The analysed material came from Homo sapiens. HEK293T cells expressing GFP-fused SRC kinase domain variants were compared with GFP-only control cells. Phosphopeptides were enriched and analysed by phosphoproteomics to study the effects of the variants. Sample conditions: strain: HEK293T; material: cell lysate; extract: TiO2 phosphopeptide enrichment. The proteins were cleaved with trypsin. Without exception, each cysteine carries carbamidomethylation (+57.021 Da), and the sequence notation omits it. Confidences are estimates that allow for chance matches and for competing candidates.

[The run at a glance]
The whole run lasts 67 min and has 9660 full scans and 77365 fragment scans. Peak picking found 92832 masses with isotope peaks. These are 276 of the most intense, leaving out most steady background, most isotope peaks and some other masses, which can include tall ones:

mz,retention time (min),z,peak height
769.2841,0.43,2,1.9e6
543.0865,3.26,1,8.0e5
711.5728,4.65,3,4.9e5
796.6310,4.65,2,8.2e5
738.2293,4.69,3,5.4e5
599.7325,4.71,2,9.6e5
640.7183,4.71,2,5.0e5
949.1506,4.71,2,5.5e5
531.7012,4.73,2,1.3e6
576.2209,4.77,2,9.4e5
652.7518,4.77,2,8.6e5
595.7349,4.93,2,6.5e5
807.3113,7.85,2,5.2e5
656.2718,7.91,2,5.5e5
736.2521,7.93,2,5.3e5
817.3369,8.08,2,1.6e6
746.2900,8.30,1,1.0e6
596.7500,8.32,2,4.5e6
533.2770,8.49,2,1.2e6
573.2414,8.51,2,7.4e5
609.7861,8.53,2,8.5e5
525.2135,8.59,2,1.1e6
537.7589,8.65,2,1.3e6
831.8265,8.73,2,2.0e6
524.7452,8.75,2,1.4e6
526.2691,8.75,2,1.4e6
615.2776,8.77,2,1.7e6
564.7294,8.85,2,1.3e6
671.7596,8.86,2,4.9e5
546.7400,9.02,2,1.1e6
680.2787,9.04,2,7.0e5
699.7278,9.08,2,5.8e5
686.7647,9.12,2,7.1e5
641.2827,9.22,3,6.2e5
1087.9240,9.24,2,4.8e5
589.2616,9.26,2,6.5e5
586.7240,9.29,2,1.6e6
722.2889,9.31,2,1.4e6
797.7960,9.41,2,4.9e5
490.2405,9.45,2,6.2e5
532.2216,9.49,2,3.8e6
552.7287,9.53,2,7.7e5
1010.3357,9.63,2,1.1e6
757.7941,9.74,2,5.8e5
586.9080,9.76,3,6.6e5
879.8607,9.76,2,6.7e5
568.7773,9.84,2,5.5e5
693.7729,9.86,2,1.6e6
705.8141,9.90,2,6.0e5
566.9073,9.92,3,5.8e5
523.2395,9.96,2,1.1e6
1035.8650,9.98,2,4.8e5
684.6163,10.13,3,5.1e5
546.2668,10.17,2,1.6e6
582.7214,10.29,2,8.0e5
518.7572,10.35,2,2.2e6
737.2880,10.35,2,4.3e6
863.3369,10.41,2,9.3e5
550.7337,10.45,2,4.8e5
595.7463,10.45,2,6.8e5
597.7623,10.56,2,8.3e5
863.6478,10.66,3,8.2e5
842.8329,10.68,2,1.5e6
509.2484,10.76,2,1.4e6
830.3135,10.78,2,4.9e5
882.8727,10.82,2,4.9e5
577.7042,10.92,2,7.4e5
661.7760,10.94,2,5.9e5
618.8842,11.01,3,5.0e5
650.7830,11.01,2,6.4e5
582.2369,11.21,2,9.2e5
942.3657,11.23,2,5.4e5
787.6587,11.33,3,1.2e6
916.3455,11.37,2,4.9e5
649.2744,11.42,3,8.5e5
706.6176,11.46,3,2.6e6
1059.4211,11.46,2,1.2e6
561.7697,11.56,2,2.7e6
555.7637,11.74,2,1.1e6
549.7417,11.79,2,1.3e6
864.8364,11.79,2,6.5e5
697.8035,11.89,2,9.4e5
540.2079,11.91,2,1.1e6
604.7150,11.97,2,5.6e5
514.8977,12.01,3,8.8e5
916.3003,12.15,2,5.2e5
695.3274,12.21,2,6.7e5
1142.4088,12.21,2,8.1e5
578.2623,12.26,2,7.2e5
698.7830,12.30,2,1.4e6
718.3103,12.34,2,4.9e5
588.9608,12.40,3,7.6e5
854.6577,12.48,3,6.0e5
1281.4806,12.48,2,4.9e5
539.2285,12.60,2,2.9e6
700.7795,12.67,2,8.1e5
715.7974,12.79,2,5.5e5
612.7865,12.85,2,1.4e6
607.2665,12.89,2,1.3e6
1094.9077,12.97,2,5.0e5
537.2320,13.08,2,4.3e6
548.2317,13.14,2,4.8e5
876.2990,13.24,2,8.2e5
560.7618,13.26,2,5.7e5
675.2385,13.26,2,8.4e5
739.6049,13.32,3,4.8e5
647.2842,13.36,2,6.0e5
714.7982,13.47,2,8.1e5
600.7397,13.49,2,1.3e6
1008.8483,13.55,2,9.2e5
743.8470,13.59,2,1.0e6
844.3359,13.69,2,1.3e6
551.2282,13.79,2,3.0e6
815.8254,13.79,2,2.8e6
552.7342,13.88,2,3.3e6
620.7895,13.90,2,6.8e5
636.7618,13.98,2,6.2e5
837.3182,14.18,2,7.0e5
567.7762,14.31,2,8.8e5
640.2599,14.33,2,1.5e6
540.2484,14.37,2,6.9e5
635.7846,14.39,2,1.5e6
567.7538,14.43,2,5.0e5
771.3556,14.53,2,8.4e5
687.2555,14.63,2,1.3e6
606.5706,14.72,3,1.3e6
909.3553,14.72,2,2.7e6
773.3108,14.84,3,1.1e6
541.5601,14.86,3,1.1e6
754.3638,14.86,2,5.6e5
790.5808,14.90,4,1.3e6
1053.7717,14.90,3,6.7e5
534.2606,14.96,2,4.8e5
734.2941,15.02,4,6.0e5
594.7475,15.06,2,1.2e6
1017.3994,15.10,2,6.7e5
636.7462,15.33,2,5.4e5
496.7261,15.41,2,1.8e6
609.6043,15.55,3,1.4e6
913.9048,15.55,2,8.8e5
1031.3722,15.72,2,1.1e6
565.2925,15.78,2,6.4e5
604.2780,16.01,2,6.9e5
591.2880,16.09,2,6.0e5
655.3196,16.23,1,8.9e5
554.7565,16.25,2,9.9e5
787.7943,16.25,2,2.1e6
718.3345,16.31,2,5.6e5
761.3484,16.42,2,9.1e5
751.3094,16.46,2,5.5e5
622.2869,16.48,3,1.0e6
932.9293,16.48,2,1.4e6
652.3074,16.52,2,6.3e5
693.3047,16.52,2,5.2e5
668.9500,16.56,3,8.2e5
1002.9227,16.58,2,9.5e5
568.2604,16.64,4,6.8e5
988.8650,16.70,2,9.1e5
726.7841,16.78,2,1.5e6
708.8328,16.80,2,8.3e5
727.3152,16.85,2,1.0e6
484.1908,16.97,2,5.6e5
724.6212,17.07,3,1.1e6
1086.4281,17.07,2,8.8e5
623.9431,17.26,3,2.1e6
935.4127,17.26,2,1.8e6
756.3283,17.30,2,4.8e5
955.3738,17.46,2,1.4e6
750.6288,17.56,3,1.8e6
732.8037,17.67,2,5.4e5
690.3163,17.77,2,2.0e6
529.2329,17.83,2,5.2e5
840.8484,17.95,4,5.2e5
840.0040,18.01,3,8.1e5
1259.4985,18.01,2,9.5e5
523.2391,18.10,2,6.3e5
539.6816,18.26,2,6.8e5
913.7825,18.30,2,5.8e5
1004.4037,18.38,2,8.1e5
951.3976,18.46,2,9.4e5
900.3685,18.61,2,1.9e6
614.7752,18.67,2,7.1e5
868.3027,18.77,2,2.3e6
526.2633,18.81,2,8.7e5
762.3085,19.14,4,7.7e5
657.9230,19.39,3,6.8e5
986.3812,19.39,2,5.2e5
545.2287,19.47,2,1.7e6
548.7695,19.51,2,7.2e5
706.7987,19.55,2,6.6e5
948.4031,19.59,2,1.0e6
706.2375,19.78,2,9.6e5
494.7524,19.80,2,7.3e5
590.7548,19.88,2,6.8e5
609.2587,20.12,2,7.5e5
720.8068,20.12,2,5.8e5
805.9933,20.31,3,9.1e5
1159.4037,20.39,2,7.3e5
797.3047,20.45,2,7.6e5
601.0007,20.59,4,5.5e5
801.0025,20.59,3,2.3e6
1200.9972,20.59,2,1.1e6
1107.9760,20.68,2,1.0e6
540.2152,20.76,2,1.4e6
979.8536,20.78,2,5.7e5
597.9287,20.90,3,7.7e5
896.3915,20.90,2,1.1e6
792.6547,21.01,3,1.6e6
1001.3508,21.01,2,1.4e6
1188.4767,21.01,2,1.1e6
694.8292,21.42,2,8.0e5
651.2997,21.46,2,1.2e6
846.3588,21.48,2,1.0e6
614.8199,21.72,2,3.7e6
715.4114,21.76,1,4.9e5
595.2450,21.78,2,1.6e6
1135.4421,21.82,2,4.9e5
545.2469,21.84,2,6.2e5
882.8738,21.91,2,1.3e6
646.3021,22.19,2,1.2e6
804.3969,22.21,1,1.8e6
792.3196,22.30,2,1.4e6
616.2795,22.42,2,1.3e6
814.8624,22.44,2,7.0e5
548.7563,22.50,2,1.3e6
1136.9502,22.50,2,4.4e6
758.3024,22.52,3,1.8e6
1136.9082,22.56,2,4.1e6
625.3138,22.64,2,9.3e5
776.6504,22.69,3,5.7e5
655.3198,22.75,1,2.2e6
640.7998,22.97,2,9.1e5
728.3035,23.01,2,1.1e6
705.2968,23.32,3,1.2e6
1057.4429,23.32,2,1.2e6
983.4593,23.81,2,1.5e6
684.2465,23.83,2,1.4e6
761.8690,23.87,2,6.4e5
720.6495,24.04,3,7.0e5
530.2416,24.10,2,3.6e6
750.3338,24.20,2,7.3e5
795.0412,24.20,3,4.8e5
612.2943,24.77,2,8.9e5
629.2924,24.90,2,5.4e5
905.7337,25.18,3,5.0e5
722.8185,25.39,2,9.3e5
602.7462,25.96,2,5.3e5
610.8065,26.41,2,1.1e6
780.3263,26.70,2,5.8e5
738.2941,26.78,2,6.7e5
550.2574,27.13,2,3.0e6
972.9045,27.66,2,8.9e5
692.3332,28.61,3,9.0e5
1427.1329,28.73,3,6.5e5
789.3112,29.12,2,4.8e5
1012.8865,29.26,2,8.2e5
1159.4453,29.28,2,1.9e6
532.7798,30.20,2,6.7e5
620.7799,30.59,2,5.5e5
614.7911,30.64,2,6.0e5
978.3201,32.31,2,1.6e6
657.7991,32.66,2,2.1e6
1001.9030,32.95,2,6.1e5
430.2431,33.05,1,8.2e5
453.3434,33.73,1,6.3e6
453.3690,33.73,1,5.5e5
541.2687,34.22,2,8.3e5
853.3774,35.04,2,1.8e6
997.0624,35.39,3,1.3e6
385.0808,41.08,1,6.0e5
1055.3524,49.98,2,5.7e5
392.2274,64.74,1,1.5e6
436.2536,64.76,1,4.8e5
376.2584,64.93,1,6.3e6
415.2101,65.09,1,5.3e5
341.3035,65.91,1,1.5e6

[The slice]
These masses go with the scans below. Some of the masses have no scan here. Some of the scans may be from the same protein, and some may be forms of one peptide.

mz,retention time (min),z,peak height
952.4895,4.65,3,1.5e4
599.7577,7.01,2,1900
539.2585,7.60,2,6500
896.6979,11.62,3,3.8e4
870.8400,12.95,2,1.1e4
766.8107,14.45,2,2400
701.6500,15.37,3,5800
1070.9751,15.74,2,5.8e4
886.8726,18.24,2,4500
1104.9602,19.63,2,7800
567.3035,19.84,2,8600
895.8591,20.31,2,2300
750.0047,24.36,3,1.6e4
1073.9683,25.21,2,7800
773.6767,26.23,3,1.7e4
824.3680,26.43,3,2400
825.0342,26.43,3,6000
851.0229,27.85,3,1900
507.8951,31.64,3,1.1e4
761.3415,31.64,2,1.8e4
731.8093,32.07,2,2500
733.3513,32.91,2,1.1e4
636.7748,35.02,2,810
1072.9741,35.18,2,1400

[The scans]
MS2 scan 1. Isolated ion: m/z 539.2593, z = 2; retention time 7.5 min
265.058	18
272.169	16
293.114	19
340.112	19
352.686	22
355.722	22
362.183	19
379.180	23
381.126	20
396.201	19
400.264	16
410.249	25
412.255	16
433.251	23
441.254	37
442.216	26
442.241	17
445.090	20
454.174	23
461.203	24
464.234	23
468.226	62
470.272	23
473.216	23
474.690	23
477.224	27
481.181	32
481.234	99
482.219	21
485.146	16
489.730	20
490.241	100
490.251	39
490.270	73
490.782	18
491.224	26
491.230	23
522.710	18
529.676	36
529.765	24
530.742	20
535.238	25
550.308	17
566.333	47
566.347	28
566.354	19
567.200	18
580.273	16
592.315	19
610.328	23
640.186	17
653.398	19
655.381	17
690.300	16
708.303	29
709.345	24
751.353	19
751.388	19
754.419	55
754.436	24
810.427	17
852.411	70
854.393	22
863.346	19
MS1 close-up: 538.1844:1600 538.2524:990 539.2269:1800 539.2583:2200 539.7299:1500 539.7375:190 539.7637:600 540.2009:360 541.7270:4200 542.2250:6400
Interpretation: PQTSPS[Phospho]PKR
Reliability: 0.35
Competing matches: another sequence or form [0.65]
Source protein: Adenylyl cyclase-associated protein 1 (CAP1, Q01518), if the peptide is right
Peak labels: {"400.26": "y3", "482.22": "y8-NH3²⁺", "490.27": "precursor-H3PO4²⁺", "530.74": "precursor-NH3²⁺", "566.35": "y5-H3PO4", "580.27": "b6-H3PO4", "751.35": "y6", "754.42": "y7-H3PO4", "852.41": "y7"}

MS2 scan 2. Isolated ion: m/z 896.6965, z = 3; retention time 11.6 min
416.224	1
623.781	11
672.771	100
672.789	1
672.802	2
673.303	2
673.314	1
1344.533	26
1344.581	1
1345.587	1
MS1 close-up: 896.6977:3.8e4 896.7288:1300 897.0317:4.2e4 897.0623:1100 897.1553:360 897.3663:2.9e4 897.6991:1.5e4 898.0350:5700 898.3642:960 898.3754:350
Interpretation: QAAAAS[Phospho]AAEAGIAT[Phospho]TGTEDS[Phospho]DDALLK
Reliability: 0.20
Competing matches: QAAAAS[Phospho]AAEAGIATT[Phospho]GTEDS[Phospho]DDALLK [0.05]; QAAAAS[Phospho]AAEAGIATTGT[Phospho]EDS[Phospho]DDALLK [0.05]; QAAAAS[Phospho]AAEAGIAT[Phospho]TGT[Phospho]EDSDDALLK [0.05]; another sequence or form [0.65]
Positional isomers that this scan does not fully resolve.
Source protein: Putative PIP5K1A and PSMD4-like protein (PIPSL, A2A3N6), if the peptide is right
Peak labels, taking the likeliest candidate: {"672.79": "y12²⁺", "1344.53": "b14"}

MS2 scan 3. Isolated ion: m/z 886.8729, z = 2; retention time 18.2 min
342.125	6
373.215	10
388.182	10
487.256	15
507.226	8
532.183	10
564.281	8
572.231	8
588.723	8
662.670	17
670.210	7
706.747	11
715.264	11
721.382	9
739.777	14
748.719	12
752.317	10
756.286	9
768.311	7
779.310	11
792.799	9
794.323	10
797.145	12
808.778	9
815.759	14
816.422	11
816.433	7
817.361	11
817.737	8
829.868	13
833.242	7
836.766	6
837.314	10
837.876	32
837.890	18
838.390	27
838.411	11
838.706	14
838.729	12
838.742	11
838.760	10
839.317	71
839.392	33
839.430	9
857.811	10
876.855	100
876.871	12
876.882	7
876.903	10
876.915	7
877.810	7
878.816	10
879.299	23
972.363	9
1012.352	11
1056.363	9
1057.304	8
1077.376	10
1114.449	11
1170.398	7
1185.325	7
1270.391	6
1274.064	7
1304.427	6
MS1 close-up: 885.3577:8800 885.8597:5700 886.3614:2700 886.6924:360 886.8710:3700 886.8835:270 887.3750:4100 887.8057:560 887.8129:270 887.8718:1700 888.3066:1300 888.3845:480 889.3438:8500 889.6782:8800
Interpretation: KGSDS[Phospho]DTDASNLETPR
Reliability: 0.70
Competing matches: KGSDSDT[Phospho]DASNLETPR [0.10]; KGS[Phospho]DSDTDASNLETPR [0.10]
Positional isomers that this scan does not fully resolve.
Source protein: Transcription factor Sp9 (SP9, P0CG40)
Peak labels, taking the likeliest candidate: {"373.22": "y3", "388.18": "b4", "572.23": "b6-H3PO4", "670.21": "b6", "816.42": "y7", "837.88": "precursor-H3PO4²⁺"}

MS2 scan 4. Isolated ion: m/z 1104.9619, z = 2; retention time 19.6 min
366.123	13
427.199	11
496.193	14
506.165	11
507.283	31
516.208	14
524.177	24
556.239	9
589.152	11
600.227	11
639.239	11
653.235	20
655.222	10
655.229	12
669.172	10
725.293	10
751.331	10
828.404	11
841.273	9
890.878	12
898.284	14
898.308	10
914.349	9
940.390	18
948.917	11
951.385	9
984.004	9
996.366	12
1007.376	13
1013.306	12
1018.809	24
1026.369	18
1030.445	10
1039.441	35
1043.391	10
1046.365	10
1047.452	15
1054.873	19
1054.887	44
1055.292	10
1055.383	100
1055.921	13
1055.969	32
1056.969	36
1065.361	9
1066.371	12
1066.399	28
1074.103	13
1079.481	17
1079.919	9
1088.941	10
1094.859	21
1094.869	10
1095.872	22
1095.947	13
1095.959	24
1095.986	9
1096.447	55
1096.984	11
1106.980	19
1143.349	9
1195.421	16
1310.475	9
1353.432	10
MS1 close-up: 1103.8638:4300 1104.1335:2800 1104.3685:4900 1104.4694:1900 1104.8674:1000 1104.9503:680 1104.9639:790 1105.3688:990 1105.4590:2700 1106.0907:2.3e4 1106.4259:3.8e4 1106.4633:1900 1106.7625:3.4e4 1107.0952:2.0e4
Interpretation: QSDGQTGS[Phospho]PQNSNSSFSSSVK
Reliability: 0.75
Competing matches: QSDGQTGSPQNS[Phospho]NSSFSSSVK [0.10]; another sequence or form [0.15]
Positional isomers that this scan does not fully resolve.
Source protein: Putative Polycomb group protein ASXL2 (ASXL2, Q76L83)
Peak labels, taking the likeliest candidate: {"507.28": "y5", "516.21": "b5", "600.23": "b6-NH3", "828.40": "y8", "841.27": "b8", "1055.97": "precursor-H3PO4²⁺", "1066.37": "b10", "1095.95": "precursor-H2O²⁺", "1096.45": "precursor-NH3²⁺"}

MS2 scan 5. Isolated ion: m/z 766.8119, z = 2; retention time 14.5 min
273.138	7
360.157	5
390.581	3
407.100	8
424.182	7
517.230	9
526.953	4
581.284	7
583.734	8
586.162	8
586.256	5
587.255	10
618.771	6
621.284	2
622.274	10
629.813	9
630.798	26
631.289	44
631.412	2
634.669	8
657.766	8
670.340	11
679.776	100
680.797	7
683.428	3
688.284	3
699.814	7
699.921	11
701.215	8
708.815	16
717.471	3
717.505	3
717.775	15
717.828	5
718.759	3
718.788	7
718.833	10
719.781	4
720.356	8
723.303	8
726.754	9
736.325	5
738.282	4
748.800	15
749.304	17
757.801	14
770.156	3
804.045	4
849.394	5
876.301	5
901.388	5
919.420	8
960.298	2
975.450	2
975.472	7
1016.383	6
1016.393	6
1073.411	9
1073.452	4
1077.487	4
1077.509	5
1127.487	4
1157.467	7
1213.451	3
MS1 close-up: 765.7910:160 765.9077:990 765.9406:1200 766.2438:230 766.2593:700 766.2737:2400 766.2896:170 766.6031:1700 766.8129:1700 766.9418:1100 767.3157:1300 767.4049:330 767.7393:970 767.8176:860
Interpretation: SSPSTGS[Phospho]LDSGNESK
Reliability: 0.98
Source protein: Arf-GAP with coiled-coil, ANK repeat and PH domain-containing protein 2 (ACAP2, Q15057)
Peak labels: {"517.23": "b6", "621.28": "y6", "630.80": "y13-H3PO4²⁺", "679.78": "y13²⁺", "717.83": "precursor-H3PO4²⁺", "723.30": "y14²⁺", "757.80": "precursor-H2O²⁺", "849.39": "y8", "901.39": "b10-H3PO4", "975.45": "y10-H3PO4", "1016.39": "y9", "1073.41": "y10"}

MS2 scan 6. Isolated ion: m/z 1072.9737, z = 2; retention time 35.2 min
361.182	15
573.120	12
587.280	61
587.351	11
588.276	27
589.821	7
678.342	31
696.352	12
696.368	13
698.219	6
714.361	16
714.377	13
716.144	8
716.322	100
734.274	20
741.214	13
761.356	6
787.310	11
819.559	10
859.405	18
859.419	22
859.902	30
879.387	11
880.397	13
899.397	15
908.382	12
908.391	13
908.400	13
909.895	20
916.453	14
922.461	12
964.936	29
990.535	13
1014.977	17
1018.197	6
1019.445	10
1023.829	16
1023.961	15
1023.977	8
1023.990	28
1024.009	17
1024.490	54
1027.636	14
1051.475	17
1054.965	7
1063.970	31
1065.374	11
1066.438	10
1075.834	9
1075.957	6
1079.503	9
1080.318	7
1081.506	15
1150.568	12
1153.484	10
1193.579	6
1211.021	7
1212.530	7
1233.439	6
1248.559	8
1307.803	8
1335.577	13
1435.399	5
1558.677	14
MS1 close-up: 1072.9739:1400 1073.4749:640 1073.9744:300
Interpretation: ESLPSTVS[Phospho]ANSLYEPEGER
Reliability: 0.75
Competing matches: ESLPST[Phospho]VSANSLYEPEGER [0.10]; ESLPS[Phospho]TVSANSLYEPEGER [0.10]
Positional isomers that this scan does not fully resolve.
Source protein: Arf-GAP with coiled-coil, ANK repeat and PH domain-containing protein 2 (ACAP2, Q15057)
Peak labels, taking the likeliest candidate: {"361.18": "y3", "587.28": "y5", "588.28": "y10-H2O²⁺", "696.35": "b7-H2O", "714.36": "b7", "716.32": "y6", "859.41": "y16-H3PO4²⁺", "859.90": "y16-H3PO4²⁺+i", "879.39": "y7", "880.40": "y7+i", "899.40": "y16-H2O²⁺", "908.39": "y16²⁺", "964.94": "y17²⁺", "1023.99": "precursor-H3PO4²⁺", "1024.49": "precursor-H3PO4²⁺+i", "1063.97": "precursor-H2O²⁺", "1066.44": "b10", "1079.50": "y9", "1153.48": "b11", "1248.56": "b12-H2O", "1558.68": "b14"}

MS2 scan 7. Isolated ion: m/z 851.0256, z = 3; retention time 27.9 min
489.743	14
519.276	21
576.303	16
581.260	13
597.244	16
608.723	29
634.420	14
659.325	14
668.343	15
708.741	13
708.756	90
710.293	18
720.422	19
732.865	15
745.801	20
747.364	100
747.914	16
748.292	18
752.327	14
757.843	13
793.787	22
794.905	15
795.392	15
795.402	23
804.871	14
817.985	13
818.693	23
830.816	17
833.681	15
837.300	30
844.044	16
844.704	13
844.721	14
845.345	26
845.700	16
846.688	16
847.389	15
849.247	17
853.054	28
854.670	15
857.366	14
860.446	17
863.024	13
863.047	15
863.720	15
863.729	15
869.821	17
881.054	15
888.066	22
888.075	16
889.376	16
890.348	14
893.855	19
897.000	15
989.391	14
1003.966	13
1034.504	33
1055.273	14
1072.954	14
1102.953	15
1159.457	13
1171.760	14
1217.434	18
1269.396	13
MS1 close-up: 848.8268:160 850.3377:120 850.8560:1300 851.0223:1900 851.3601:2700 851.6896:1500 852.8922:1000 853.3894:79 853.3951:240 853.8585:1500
Interpretation: RQSS[Phospho]PS[Phospho]CGPVAETSSIGNGDGISK
Reliability: 0.35
Competing matches: RQS[Phospho]S[Phospho]PSCGPVAETSSIGNGDGISK [0.30]; RQS[Phospho]SPS[Phospho]CGPVAETSSIGNGDGISK [0.10]; RQSS[Phospho]PSCGPVAET[Phospho]SSIGNGDGISK [0.05]; another sequence or form [0.20]
Positional isomers that this scan does not fully resolve.
Source protein: Mitogen-activated protein kinase kinase kinase kinase 5 (MAP4K5, Q9Y4K4), if the peptide is right
Peak labels, taking the likeliest candidate: {"519.28": "y5", "576.30": "y6", "608.72": "b10²⁺", "659.33": "y14-H2O²⁺", "708.76": "b12²⁺", "710.29": "b13-H3PO4²⁺", "747.36": "y8", "793.79": "b14-H2O²⁺", "794.91": "y17²⁺", "795.40": "y17²⁺+i", "837.30": "b15-H2O²⁺", "845.35": "precursor-NH3³⁺", "860.45": "y9", "893.86": "b16-H2O²⁺", "1034.50": "y11", "1159.46": "b22²⁺"}

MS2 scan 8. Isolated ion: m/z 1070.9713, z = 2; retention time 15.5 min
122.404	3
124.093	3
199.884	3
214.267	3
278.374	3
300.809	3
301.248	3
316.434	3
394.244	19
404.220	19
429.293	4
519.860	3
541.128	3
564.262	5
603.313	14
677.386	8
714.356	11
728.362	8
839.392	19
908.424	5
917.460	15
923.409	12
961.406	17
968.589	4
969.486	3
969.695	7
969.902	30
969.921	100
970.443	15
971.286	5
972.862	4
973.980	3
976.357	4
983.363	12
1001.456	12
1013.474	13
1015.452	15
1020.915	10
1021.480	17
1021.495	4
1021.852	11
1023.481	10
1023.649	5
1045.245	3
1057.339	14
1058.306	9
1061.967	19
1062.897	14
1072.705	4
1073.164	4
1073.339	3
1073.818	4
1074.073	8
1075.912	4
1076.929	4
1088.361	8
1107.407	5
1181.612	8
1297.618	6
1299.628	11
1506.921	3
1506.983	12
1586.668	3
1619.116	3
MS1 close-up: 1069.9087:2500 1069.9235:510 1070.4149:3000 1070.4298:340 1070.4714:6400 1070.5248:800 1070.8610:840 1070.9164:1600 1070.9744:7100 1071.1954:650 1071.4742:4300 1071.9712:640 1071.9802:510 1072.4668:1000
Interpretation: unassigned

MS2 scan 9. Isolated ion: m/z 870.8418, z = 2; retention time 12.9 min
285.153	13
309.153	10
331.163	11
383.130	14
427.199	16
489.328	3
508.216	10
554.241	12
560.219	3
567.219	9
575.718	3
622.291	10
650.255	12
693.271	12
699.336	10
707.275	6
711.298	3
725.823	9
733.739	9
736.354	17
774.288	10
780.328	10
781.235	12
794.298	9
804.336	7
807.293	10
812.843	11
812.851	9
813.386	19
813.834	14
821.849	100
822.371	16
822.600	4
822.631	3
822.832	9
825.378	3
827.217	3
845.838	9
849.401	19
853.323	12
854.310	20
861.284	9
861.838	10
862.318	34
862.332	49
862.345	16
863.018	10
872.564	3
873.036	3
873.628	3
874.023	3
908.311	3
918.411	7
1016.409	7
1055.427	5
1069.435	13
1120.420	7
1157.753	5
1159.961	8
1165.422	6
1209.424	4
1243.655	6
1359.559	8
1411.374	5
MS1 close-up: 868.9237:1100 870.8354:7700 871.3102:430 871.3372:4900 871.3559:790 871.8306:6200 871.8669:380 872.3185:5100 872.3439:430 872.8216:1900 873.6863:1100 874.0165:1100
Interpretation: KSS[Phospho]PSTGS[Phospho]LDSGNESK
Reliability: 0.50
Competing matches: KS[Phospho]SPSTGS[Phospho]LDSGNESK [0.10]; KSS[Phospho]PST[Phospho]GSLDSGNESK [0.10]; another sequence or form [0.30]
Positional isomers that this scan does not fully resolve.
Source protein: Arf-GAP with coiled-coil, ANK repeat and PH domain-containing protein 2 (ACAP2, Q15057), if the peptide is right
Peak labels, taking the likeliest candidate: {"285.15": "b3-H3PO4", "383.13": "b3", "567.22": "b5", "650.26": "b6-H2O", "707.28": "b7-H2O", "794.30": "b8-H3PO4", "821.85": "precursor-H3PO4²⁺", "849.40": "y8", "861.84": "precursor-H2O²⁺", "862.33": "precursor-NH3²⁺", "862.35": "precursor-H2O²⁺+i", "918.41": "y9-H3PO4", "1016.41": "y9"}

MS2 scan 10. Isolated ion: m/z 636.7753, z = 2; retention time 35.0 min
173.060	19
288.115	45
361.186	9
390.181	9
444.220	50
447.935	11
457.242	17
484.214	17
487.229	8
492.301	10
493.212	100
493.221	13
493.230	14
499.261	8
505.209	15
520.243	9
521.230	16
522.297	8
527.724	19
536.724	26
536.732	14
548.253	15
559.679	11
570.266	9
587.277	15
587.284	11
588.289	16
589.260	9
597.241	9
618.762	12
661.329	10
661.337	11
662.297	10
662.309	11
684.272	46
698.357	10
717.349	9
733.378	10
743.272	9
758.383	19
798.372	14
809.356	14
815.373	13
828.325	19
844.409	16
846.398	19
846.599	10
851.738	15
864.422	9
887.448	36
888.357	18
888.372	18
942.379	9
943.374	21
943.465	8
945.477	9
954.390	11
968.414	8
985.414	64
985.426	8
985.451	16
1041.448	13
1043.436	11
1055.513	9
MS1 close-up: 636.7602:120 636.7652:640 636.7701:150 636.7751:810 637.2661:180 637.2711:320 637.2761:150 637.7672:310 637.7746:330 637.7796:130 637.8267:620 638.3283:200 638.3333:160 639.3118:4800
Interpretation: EASPGFSWS[Phospho]PK
Reliability: 0.90
Source protein: Methylcytosine dioxygenase TET1 (TET1, Q8NFU7)
Peak labels: {"288.12": "b3", "444.22": "y8-H3PO4²⁺", "493.21": "y8²⁺", "499.26": "y4-H3PO4", "527.72": "y9-H2O²⁺", "536.73": "y9²⁺", "589.26": "b6", "597.24": "y4", "684.27": "y5", "887.45": "y8-H3PO4", "888.37": "y7", "985.41": "y8"}

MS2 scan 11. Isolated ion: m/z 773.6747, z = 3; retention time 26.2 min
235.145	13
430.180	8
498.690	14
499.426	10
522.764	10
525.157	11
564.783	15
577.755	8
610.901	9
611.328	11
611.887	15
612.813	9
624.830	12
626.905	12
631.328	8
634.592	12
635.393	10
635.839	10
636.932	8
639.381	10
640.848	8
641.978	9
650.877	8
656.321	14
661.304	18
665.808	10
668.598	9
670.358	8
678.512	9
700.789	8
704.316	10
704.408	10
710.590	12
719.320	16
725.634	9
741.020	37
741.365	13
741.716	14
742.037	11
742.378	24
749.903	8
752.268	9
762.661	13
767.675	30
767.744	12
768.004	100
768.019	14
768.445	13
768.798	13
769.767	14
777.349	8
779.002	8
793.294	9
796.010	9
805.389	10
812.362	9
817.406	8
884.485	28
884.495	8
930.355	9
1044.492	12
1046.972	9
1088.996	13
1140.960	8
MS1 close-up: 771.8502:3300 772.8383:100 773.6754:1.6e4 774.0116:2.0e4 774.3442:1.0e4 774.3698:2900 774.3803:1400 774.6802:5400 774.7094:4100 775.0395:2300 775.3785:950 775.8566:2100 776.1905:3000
Interpretation: none found

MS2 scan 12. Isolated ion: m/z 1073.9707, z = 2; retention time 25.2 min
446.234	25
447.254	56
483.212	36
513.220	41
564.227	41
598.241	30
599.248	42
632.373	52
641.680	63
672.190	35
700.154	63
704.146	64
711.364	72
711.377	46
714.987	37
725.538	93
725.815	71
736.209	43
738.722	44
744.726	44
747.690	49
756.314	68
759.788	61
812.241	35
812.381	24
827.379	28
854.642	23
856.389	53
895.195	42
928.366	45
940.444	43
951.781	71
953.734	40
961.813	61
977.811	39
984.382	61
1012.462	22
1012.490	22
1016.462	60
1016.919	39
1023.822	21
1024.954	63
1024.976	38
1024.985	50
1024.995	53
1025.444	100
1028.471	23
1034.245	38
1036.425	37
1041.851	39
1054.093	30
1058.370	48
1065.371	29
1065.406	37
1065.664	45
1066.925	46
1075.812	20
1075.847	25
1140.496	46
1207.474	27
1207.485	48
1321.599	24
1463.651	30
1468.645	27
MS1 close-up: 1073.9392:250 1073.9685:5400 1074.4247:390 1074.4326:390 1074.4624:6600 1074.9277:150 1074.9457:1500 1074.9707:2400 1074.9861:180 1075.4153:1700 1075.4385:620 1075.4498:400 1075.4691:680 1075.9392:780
Interpretation: GAAPEGDSAALAEES[Phospho]PPAPSSR
Reliability: 0.90
Source protein: Ras-associating and dilute domain-containing protein (RADIL, Q96JH8)
Peak labels: {"446.23": "y4", "483.21": "b6", "598.24": "b7", "711.38": "y7", "756.31": "b9", "812.38": "y17-H3PO4²⁺", "940.44": "b11", "1024.98": "precursor-H3PO4²⁺", "1036.43": "y21-H2O²⁺", "1140.50": "b13", "1207.49": "y11"}

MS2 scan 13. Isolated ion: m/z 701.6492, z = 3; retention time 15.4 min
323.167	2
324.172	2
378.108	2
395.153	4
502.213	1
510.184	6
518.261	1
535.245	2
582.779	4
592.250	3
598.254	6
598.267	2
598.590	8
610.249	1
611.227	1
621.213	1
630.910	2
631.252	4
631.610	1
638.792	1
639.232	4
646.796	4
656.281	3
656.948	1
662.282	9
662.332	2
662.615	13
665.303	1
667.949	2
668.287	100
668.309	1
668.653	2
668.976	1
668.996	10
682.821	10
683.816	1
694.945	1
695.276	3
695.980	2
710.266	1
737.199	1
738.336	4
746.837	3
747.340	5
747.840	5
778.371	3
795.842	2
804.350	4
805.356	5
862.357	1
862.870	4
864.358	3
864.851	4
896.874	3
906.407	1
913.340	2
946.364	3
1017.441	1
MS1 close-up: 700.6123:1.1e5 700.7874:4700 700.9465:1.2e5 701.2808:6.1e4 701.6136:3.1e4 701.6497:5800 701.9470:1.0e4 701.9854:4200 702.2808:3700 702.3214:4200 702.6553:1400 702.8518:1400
Interpretation: no reliable match

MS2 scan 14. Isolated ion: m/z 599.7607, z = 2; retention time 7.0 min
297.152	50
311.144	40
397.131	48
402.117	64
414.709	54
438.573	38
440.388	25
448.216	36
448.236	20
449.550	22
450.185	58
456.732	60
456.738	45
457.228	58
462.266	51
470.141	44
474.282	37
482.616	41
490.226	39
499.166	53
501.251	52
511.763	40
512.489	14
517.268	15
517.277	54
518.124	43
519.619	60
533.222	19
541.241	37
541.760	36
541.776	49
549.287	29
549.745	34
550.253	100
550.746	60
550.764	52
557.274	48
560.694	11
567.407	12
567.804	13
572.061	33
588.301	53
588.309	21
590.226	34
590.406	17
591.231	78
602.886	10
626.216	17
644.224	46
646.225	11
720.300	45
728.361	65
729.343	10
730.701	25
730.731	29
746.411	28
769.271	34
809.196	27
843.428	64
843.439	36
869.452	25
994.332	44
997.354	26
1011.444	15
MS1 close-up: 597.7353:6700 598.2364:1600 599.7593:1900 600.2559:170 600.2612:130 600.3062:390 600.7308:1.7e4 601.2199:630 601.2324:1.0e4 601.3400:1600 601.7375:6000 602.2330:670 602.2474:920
Interpretation: STS[Phospho]PSAAGGQQK
Reliability: 0.80
Competing matches: S[Phospho]TSPSAAGGQQK [0.05]; another sequence or form [0.15]
Positional isomers that this scan does not fully resolve.
Source protein: Zinc finger protein 800 (ZNF800, Q2TB10)
Peak labels, taking the likeliest candidate: {"456.73": "y10-H3PO4²⁺", "517.28": "y5", "550.76": "precursor-H3PO4²⁺", "588.31": "y6", "728.36": "y8-H2O", "729.34": "y8-NH3", "843.43": "y9"}

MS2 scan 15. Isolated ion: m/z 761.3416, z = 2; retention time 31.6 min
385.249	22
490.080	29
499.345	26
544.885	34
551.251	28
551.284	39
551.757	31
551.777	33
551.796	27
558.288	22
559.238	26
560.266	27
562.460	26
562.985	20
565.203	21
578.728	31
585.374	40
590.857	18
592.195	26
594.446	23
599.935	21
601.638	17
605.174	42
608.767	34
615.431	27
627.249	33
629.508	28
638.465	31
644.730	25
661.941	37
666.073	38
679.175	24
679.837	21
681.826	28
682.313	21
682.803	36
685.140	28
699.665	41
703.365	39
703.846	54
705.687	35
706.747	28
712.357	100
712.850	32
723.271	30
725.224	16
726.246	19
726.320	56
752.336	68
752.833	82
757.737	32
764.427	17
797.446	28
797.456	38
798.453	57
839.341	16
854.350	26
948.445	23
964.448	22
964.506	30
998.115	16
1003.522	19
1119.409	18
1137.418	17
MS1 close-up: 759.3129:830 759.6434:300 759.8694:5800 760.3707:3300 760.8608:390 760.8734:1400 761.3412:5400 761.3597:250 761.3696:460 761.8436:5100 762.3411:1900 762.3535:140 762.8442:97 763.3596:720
Interpretation: ASFDHS[Phospho]PDSLPLR
Reliability: 0.99
Source protein: Lysine-specific histone demethylase 2 (KDM1B, Q8NB78)
Peak labels: {"385.25": "y3", "551.25": "y9²⁺", "551.76": "y9²⁺+i", "585.37": "y5", "608.77": "y10²⁺", "627.25": "b6-H3PO4", "682.31": "y11²⁺", "712.36": "precursor-H3PO4²⁺", "725.22": "b6", "752.34": "precursor-H2O²⁺", "752.83": "precursor-NH3²⁺", "797.46": "y7", "839.34": "b8-H3PO4", "964.45": "y8", "1003.52": "y9-H3PO4", "1119.41": "b10-H2O", "1137.42": "b10"}

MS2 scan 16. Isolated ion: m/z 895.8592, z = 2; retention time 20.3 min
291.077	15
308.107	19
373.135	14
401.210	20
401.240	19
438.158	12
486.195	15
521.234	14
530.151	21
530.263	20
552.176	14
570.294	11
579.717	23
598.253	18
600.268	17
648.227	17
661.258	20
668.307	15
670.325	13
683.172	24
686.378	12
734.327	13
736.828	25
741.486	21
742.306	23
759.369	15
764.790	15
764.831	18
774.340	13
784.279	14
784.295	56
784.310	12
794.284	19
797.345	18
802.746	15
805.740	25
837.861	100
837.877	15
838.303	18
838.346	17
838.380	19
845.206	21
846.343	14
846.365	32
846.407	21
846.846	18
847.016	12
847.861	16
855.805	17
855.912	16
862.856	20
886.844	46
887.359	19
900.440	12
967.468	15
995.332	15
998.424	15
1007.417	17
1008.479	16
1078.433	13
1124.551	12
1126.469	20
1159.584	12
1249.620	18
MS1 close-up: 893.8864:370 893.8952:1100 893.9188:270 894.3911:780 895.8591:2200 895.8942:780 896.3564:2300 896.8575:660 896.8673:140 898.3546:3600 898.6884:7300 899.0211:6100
Interpretation: FCQDNQTISS[Phospho]EPER
Reliability: 0.60
Competing matches: FCQDNQTIS[Phospho]SEPER [0.30]
Positional isomers that this scan does not fully resolve.
Source protein: A-kinase anchor protein 9 (AKAP9, Q99996)
Peak labels, taking the likeliest candidate: {"308.11": "b2", "401.21": "y3", "486.20": "internal QDNQ", "530.26": "y4", "742.31": "y12²⁺", "784.30": "y6", "886.84": "precursor-H2O²⁺", "887.36": "precursor-NH3²⁺", "900.44": "y8-H3PO4", "998.42": "y8", "1007.42": "b8", "1126.47": "y9"}

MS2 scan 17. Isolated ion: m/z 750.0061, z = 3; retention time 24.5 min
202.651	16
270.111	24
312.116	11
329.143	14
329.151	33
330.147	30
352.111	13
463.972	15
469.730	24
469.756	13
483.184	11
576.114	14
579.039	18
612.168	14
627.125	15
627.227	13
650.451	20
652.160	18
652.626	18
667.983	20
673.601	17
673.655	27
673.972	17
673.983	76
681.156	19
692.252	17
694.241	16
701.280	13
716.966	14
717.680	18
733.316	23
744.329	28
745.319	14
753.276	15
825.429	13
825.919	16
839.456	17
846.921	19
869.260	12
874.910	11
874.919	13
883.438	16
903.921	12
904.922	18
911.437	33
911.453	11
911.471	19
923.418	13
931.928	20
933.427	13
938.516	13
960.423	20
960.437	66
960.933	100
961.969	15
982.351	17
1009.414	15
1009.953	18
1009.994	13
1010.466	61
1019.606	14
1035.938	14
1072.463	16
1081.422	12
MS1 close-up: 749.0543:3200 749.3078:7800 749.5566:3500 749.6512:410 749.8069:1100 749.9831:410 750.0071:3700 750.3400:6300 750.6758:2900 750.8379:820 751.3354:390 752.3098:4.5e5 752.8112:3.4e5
Interpretation: NDVGGGGSES[Phospho]QELVPRPGGNNK
Reliability: 0.50
Competing matches: NDVGGGGS[Phospho]ESQELVPRPGGNNK [0.40]
Positional isomers that this scan does not fully resolve.
Source protein: Smad nuclear-interacting protein 1 (SNIP1, Q8TAD8)
Peak labels, taking the likeliest candidate: {"312.12": "b3-NH3", "329.14": "b3", "469.76": "y9²⁺", "483.18": "b6-NH3", "627.23": "b8-NH3", "744.33": "precursor-NH3³⁺", "825.92": "y16-H3PO4²⁺", "839.46": "y8", "874.91": "y16²⁺", "911.45": "y19-H3PO4²⁺", "923.42": "y18-NH3²⁺", "931.93": "y18²⁺", "938.52": "y9", "960.44": "y19²⁺", "960.93": "y19²⁺+i", "1009.95": "y20²⁺"}

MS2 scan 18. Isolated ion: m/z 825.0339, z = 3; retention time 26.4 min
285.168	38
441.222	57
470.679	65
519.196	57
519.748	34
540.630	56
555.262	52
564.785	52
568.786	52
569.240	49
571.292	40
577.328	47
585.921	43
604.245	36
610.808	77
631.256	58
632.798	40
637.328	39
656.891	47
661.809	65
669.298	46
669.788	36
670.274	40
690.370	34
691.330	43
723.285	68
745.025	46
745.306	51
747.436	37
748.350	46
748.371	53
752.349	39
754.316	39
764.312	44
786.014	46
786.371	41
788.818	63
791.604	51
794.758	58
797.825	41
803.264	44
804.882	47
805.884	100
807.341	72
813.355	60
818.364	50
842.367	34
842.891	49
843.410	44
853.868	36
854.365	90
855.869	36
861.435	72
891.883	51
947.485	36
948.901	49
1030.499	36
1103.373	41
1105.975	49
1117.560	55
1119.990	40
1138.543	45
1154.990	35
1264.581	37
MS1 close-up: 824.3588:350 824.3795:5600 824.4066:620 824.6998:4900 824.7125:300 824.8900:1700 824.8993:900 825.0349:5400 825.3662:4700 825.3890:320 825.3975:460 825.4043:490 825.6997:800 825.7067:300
Interpretation: RQSS[Phospho]PSCGPVAETSSIGN[Deamidated]GDGISK with an M+1 precursor
Reliability: 0.70
Competing matches: another sequence or form [0.30]
Source protein: Mitogen-activated protein kinase kinase kinase kinase 5 (MAP4K5, Q9Y4K4), if the peptide is right
Peak labels: {"285.17": "b2", "441.22": "b4-H3PO4", "470.68": "b8²⁺", "519.20": "b9²⁺", "519.75": "b10-H3PO4²⁺", "555.26": "b11-H3PO4²⁺", "568.79": "y12²⁺", "604.25": "b11²⁺", "691.33": "y7", "723.29": "b6", "748.35": "y8", "786.37": "y17-H2O²⁺", "797.83": "b15-NH3²⁺", "842.37": "b8-H3PO4", "843.41": "y9-H2O", "853.87": "b16-H2O²⁺", "854.37": "b16-NH3²⁺", "861.44": "y9", "948.90": "b18²⁺", "1119.99": "b22²⁺", "1154.99": "b23-NH3²⁺"}

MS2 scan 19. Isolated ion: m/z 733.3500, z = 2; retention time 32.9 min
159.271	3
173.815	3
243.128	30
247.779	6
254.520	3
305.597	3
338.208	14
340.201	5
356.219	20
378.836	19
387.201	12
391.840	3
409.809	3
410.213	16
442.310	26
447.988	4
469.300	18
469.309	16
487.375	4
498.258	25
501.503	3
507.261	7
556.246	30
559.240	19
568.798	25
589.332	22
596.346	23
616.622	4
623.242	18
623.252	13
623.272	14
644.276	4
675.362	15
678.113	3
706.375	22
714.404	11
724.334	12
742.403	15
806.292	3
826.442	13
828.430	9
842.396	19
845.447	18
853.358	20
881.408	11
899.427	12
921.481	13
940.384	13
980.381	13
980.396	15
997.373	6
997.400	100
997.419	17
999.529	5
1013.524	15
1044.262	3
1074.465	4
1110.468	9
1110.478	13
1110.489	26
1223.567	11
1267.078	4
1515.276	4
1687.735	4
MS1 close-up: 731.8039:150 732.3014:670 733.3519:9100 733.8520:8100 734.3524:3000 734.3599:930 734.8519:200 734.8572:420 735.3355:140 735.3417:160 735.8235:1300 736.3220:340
Interpretation: ELILGSETPSS[Phospho]PR
Reliability: 0.80
Competing matches: ELILGSETPS[Phospho]SPR [0.15]
Positional isomers that this scan does not fully resolve.
Source protein: Adrenocortical dysplasia protein homolog (ACD, Q96AP0)
Peak labels, taking the likeliest candidate: {"338.21": "b3-H2O", "356.22": "b3", "469.30": "b4", "623.25": "y5", "714.40": "a7", "724.33": "precursor-H2O²⁺", "742.40": "b7", "842.40": "y8-H3PO4", "853.36": "y7", "899.43": "y9-H3PO4", "940.38": "y8", "980.38": "y9-NH3", "997.40": "y9", "1110.48": "y10", "1223.57": "y11"}

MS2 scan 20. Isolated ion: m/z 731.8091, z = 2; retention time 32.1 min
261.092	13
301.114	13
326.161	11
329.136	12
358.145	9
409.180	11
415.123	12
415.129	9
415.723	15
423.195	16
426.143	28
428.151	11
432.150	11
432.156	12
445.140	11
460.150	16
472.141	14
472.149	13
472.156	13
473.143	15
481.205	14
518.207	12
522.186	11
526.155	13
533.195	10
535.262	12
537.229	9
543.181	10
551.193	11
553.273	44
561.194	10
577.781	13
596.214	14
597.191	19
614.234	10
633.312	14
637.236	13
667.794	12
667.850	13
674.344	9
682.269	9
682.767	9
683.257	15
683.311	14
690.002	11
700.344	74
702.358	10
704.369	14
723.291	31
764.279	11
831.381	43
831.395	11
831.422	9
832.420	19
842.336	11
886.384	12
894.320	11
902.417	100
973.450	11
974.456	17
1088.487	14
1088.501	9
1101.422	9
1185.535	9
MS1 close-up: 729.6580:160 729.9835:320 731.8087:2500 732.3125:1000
Interpretation: EMNDAAMFYTNR
Reliability: 0.99
Source protein: Adenylyl cyclase-associated protein 1 (CAP1, Q01518)
Peak labels: {"261.09": "b2", "301.11": "internal NDA", "432.16": "internal MNDA", "472.15": "b4-H2O", "473.14": "b4-NH3", "535.26": "y4-H2O", "543.18": "b5-H2O", "553.27": "y4", "561.19": "b5", "614.23": "b6-H2O", "683.31": "y5-NH3", "700.34": "y5", "723.29": "precursor-NH3²⁺", "831.38": "y6", "902.42": "y7", "973.45": "y8", "1088.49": "y9"}

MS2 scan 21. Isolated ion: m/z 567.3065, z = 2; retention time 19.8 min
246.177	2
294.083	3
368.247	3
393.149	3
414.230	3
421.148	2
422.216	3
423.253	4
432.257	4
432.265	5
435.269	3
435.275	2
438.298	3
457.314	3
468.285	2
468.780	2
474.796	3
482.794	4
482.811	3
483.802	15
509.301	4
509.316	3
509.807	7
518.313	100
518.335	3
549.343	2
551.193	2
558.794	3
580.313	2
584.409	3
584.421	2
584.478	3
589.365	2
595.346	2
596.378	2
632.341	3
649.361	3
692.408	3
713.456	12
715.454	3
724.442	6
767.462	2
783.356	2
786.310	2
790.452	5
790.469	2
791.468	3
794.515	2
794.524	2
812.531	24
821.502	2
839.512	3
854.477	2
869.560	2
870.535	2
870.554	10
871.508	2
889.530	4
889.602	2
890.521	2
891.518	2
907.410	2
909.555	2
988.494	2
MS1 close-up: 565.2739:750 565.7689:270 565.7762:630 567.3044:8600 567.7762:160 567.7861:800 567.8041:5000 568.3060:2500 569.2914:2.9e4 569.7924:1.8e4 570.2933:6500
Interpretation: S[Phospho]PGVEKPIVK
Reliability: 0.99
Source protein: Putative Polycomb group protein ASXL2 (ASXL2, Q76L83)
Peak labels: {"246.18": "y2", "294.08": "a3", "421.15": "b4", "435.28": "y8²⁺", "468.29": "internal EKPI", "474.80": "y9-H2O²⁺", "483.80": "y9²⁺", "518.31": "precursor-H3PO4²⁺", "558.79": "precursor-NH3²⁺", "580.31": "b6-H3PO4", "584.41": "y5", "713.46": "y6", "790.45": "b8-H3PO4", "794.52": "y7-H2O", "812.53": "y7", "869.56": "y8", "889.53": "b9-H3PO4"}

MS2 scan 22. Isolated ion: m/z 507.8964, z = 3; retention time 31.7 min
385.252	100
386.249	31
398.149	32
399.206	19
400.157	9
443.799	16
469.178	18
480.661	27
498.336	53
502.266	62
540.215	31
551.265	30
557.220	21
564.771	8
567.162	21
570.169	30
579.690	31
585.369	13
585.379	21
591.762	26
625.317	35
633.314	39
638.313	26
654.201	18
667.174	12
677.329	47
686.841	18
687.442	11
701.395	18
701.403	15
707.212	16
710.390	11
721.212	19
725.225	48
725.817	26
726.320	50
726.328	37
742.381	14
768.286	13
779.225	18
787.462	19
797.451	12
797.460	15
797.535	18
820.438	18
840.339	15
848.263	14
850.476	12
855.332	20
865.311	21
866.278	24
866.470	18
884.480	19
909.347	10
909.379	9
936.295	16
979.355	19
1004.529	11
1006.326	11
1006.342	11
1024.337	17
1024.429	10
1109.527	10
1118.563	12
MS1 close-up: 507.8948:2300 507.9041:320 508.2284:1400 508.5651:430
The same neutral mass as scan 15, at another charge and at about the same time. Recurring here: scan 15's b6, y3, y5, y7 and y9²⁺.
Interpretation: ASFDHS[Phospho]PDSLPLR
Reliability: 0.98
Source protein: Lysine-specific histone demethylase 2 (KDM1B, Q8NB78)
Peak labels: {"385.25": "y3", "400.16": "internal FDH", "498.34": "y4", "502.27": "y9-H3PO4²⁺", "540.22": "b5-H2O", "551.27": "y9²⁺", "585.37": "y5", "633.31": "y11-H3PO4²⁺", "707.21": "b6-H2O", "725.23": "b6", "725.82": "y12²⁺", "797.45": "y7", "866.47": "y8-H3PO4", "1006.33": "b9-H2O", "1024.34": "b9", "1118.56": "y10-H3PO4"}

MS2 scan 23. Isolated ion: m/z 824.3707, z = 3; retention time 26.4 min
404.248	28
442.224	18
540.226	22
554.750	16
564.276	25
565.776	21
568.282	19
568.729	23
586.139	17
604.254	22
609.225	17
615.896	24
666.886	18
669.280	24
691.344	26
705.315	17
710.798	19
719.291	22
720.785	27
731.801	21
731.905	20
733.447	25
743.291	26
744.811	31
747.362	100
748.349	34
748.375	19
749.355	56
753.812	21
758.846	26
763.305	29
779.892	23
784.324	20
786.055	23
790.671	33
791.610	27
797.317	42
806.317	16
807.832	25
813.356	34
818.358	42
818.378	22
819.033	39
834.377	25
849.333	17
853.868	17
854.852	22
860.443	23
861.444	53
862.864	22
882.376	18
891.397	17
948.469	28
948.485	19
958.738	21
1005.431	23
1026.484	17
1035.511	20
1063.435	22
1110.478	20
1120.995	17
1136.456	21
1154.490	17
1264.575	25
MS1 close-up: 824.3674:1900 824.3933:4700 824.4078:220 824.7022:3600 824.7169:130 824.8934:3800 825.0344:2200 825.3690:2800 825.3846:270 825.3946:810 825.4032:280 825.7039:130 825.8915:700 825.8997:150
Interpretation: RQSS[Phospho]PSCGPVAETSSIGNGDGISK
Reliability: 0.50
Competing matches: RQSSPS[Phospho]CGPVAETSSIGNGDGISK [0.25]; RQS[Phospho]SPSCGPVAETSSIGNGDGISK [0.10]
Positional isomers that this scan does not fully resolve.
Source protein: Mitogen-activated protein kinase kinase kinase kinase 5 (MAP4K5, Q9Y4K4)
Peak labels, taking the likeliest candidate: {"404.25": "y4", "568.28": "y12²⁺", "568.73": "b10²⁺", "604.25": "b11²⁺", "719.29": "b13²⁺", "747.36": "y8", "753.81": "b14-H2O²⁺", "797.32": "b15-H2O²⁺", "806.32": "b15²⁺", "818.36": "precursor-H2O³⁺", "853.87": "b16-H2O²⁺", "860.44": "y9", "862.86": "b16²⁺", "882.38": "b17-H2O²⁺", "1110.48": "b22-H2O²⁺", "1136.46": "b10", "1154.49": "b23-NH3²⁺"}

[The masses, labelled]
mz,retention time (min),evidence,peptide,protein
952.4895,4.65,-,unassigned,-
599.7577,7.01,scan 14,STS[Phospho]PSAAGGQQK (site uncertain),ZNF800
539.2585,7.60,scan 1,PQTSPS[Phospho]PKR (only a guess),"CAP1, if the peptide is right"
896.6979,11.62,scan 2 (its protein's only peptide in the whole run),QAAAAS[Phospho]AAEAGIAT[Phospho]TGTEDS[Phospho]DDALLK (only a guess),"PIPSL, if the peptide is right (rests on one peptide)"
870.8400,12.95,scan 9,KSS[Phospho]PSTGS[Phospho]LDSGNESK (only a guess),"ACAP2, if the peptide is right"
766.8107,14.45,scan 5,SSPSTGS[Phospho]LDSGNESK,ACAP2
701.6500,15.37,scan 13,unassigned,-
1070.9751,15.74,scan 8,unassigned,-
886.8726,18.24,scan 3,KGSDS[Phospho]DTDASNLETPR (site uncertain),SP9
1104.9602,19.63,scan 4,QSDGQTGS[Phospho]PQNSNSSFSSSVK (site uncertain),ASXL2
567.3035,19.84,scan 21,S[Phospho]PGVEKPIVK,ASXL2
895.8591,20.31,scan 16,FCQDNQTISS[Phospho]EPER (site uncertain),AKAP9
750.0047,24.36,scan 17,NDVGGGGSES[Phospho]QELVPRPGGNNK (site uncertain),SNIP1
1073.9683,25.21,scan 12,GAAPEGDSAALAEES[Phospho]PPAPSSR,RADIL
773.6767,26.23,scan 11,unassigned,-
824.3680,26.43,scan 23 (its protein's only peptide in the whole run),RQSS[Phospho]PSCGPVAETSSIGNGDGISK (site uncertain),MAP4K5 (rests on one peptide)
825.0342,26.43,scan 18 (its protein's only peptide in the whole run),RQSS[Phospho]PSCGPVAETSSIGN[Deamidated]GDGISK with an M+1 precursor (uncertain),"MAP4K5, if the peptide is right (rests on one peptide)"
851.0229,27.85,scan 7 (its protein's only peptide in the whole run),RQSS[Phospho]PS[Phospho]CGPVAETSSIGNGDGISK (only a guess),"MAP4K5, if the peptide is right (rests on one peptide)"
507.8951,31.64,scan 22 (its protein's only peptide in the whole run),ASFDHS[Phospho]PDSLPLR,KDM1B (rests on one peptide)
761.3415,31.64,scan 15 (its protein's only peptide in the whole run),ASFDHS[Phospho]PDSLPLR,KDM1B (rests on one peptide)
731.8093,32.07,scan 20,EMNDAAMFYTNR,CAP1
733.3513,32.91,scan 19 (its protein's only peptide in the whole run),ELILGSETPSS[Phospho]PR (site uncertain),ACD (rests on one peptide)
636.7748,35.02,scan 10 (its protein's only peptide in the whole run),EASPGFSWS[Phospho]PK,TET1 (rests on one peptide)
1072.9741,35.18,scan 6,ESLPSTVS[Phospho]ANSLYEPEGER (site uncertain),ACAP2

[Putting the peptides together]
- Scans 4 and 21: 2 peptides of Putative Polycomb group protein ASXL2 (ASXL2, Q76L83). These scans cover residues 217-237 and 530-539 of its 1435 residues.
- Scans 5 and 6: 2 peptides of Arf-GAP with coiled-coil, ANK repeat and PH domain-containing protein 2 (ACAP2, Q15057). These scans cover residues 378-392 and 574-592 of its 778 residues. Scan 9 may belong here too.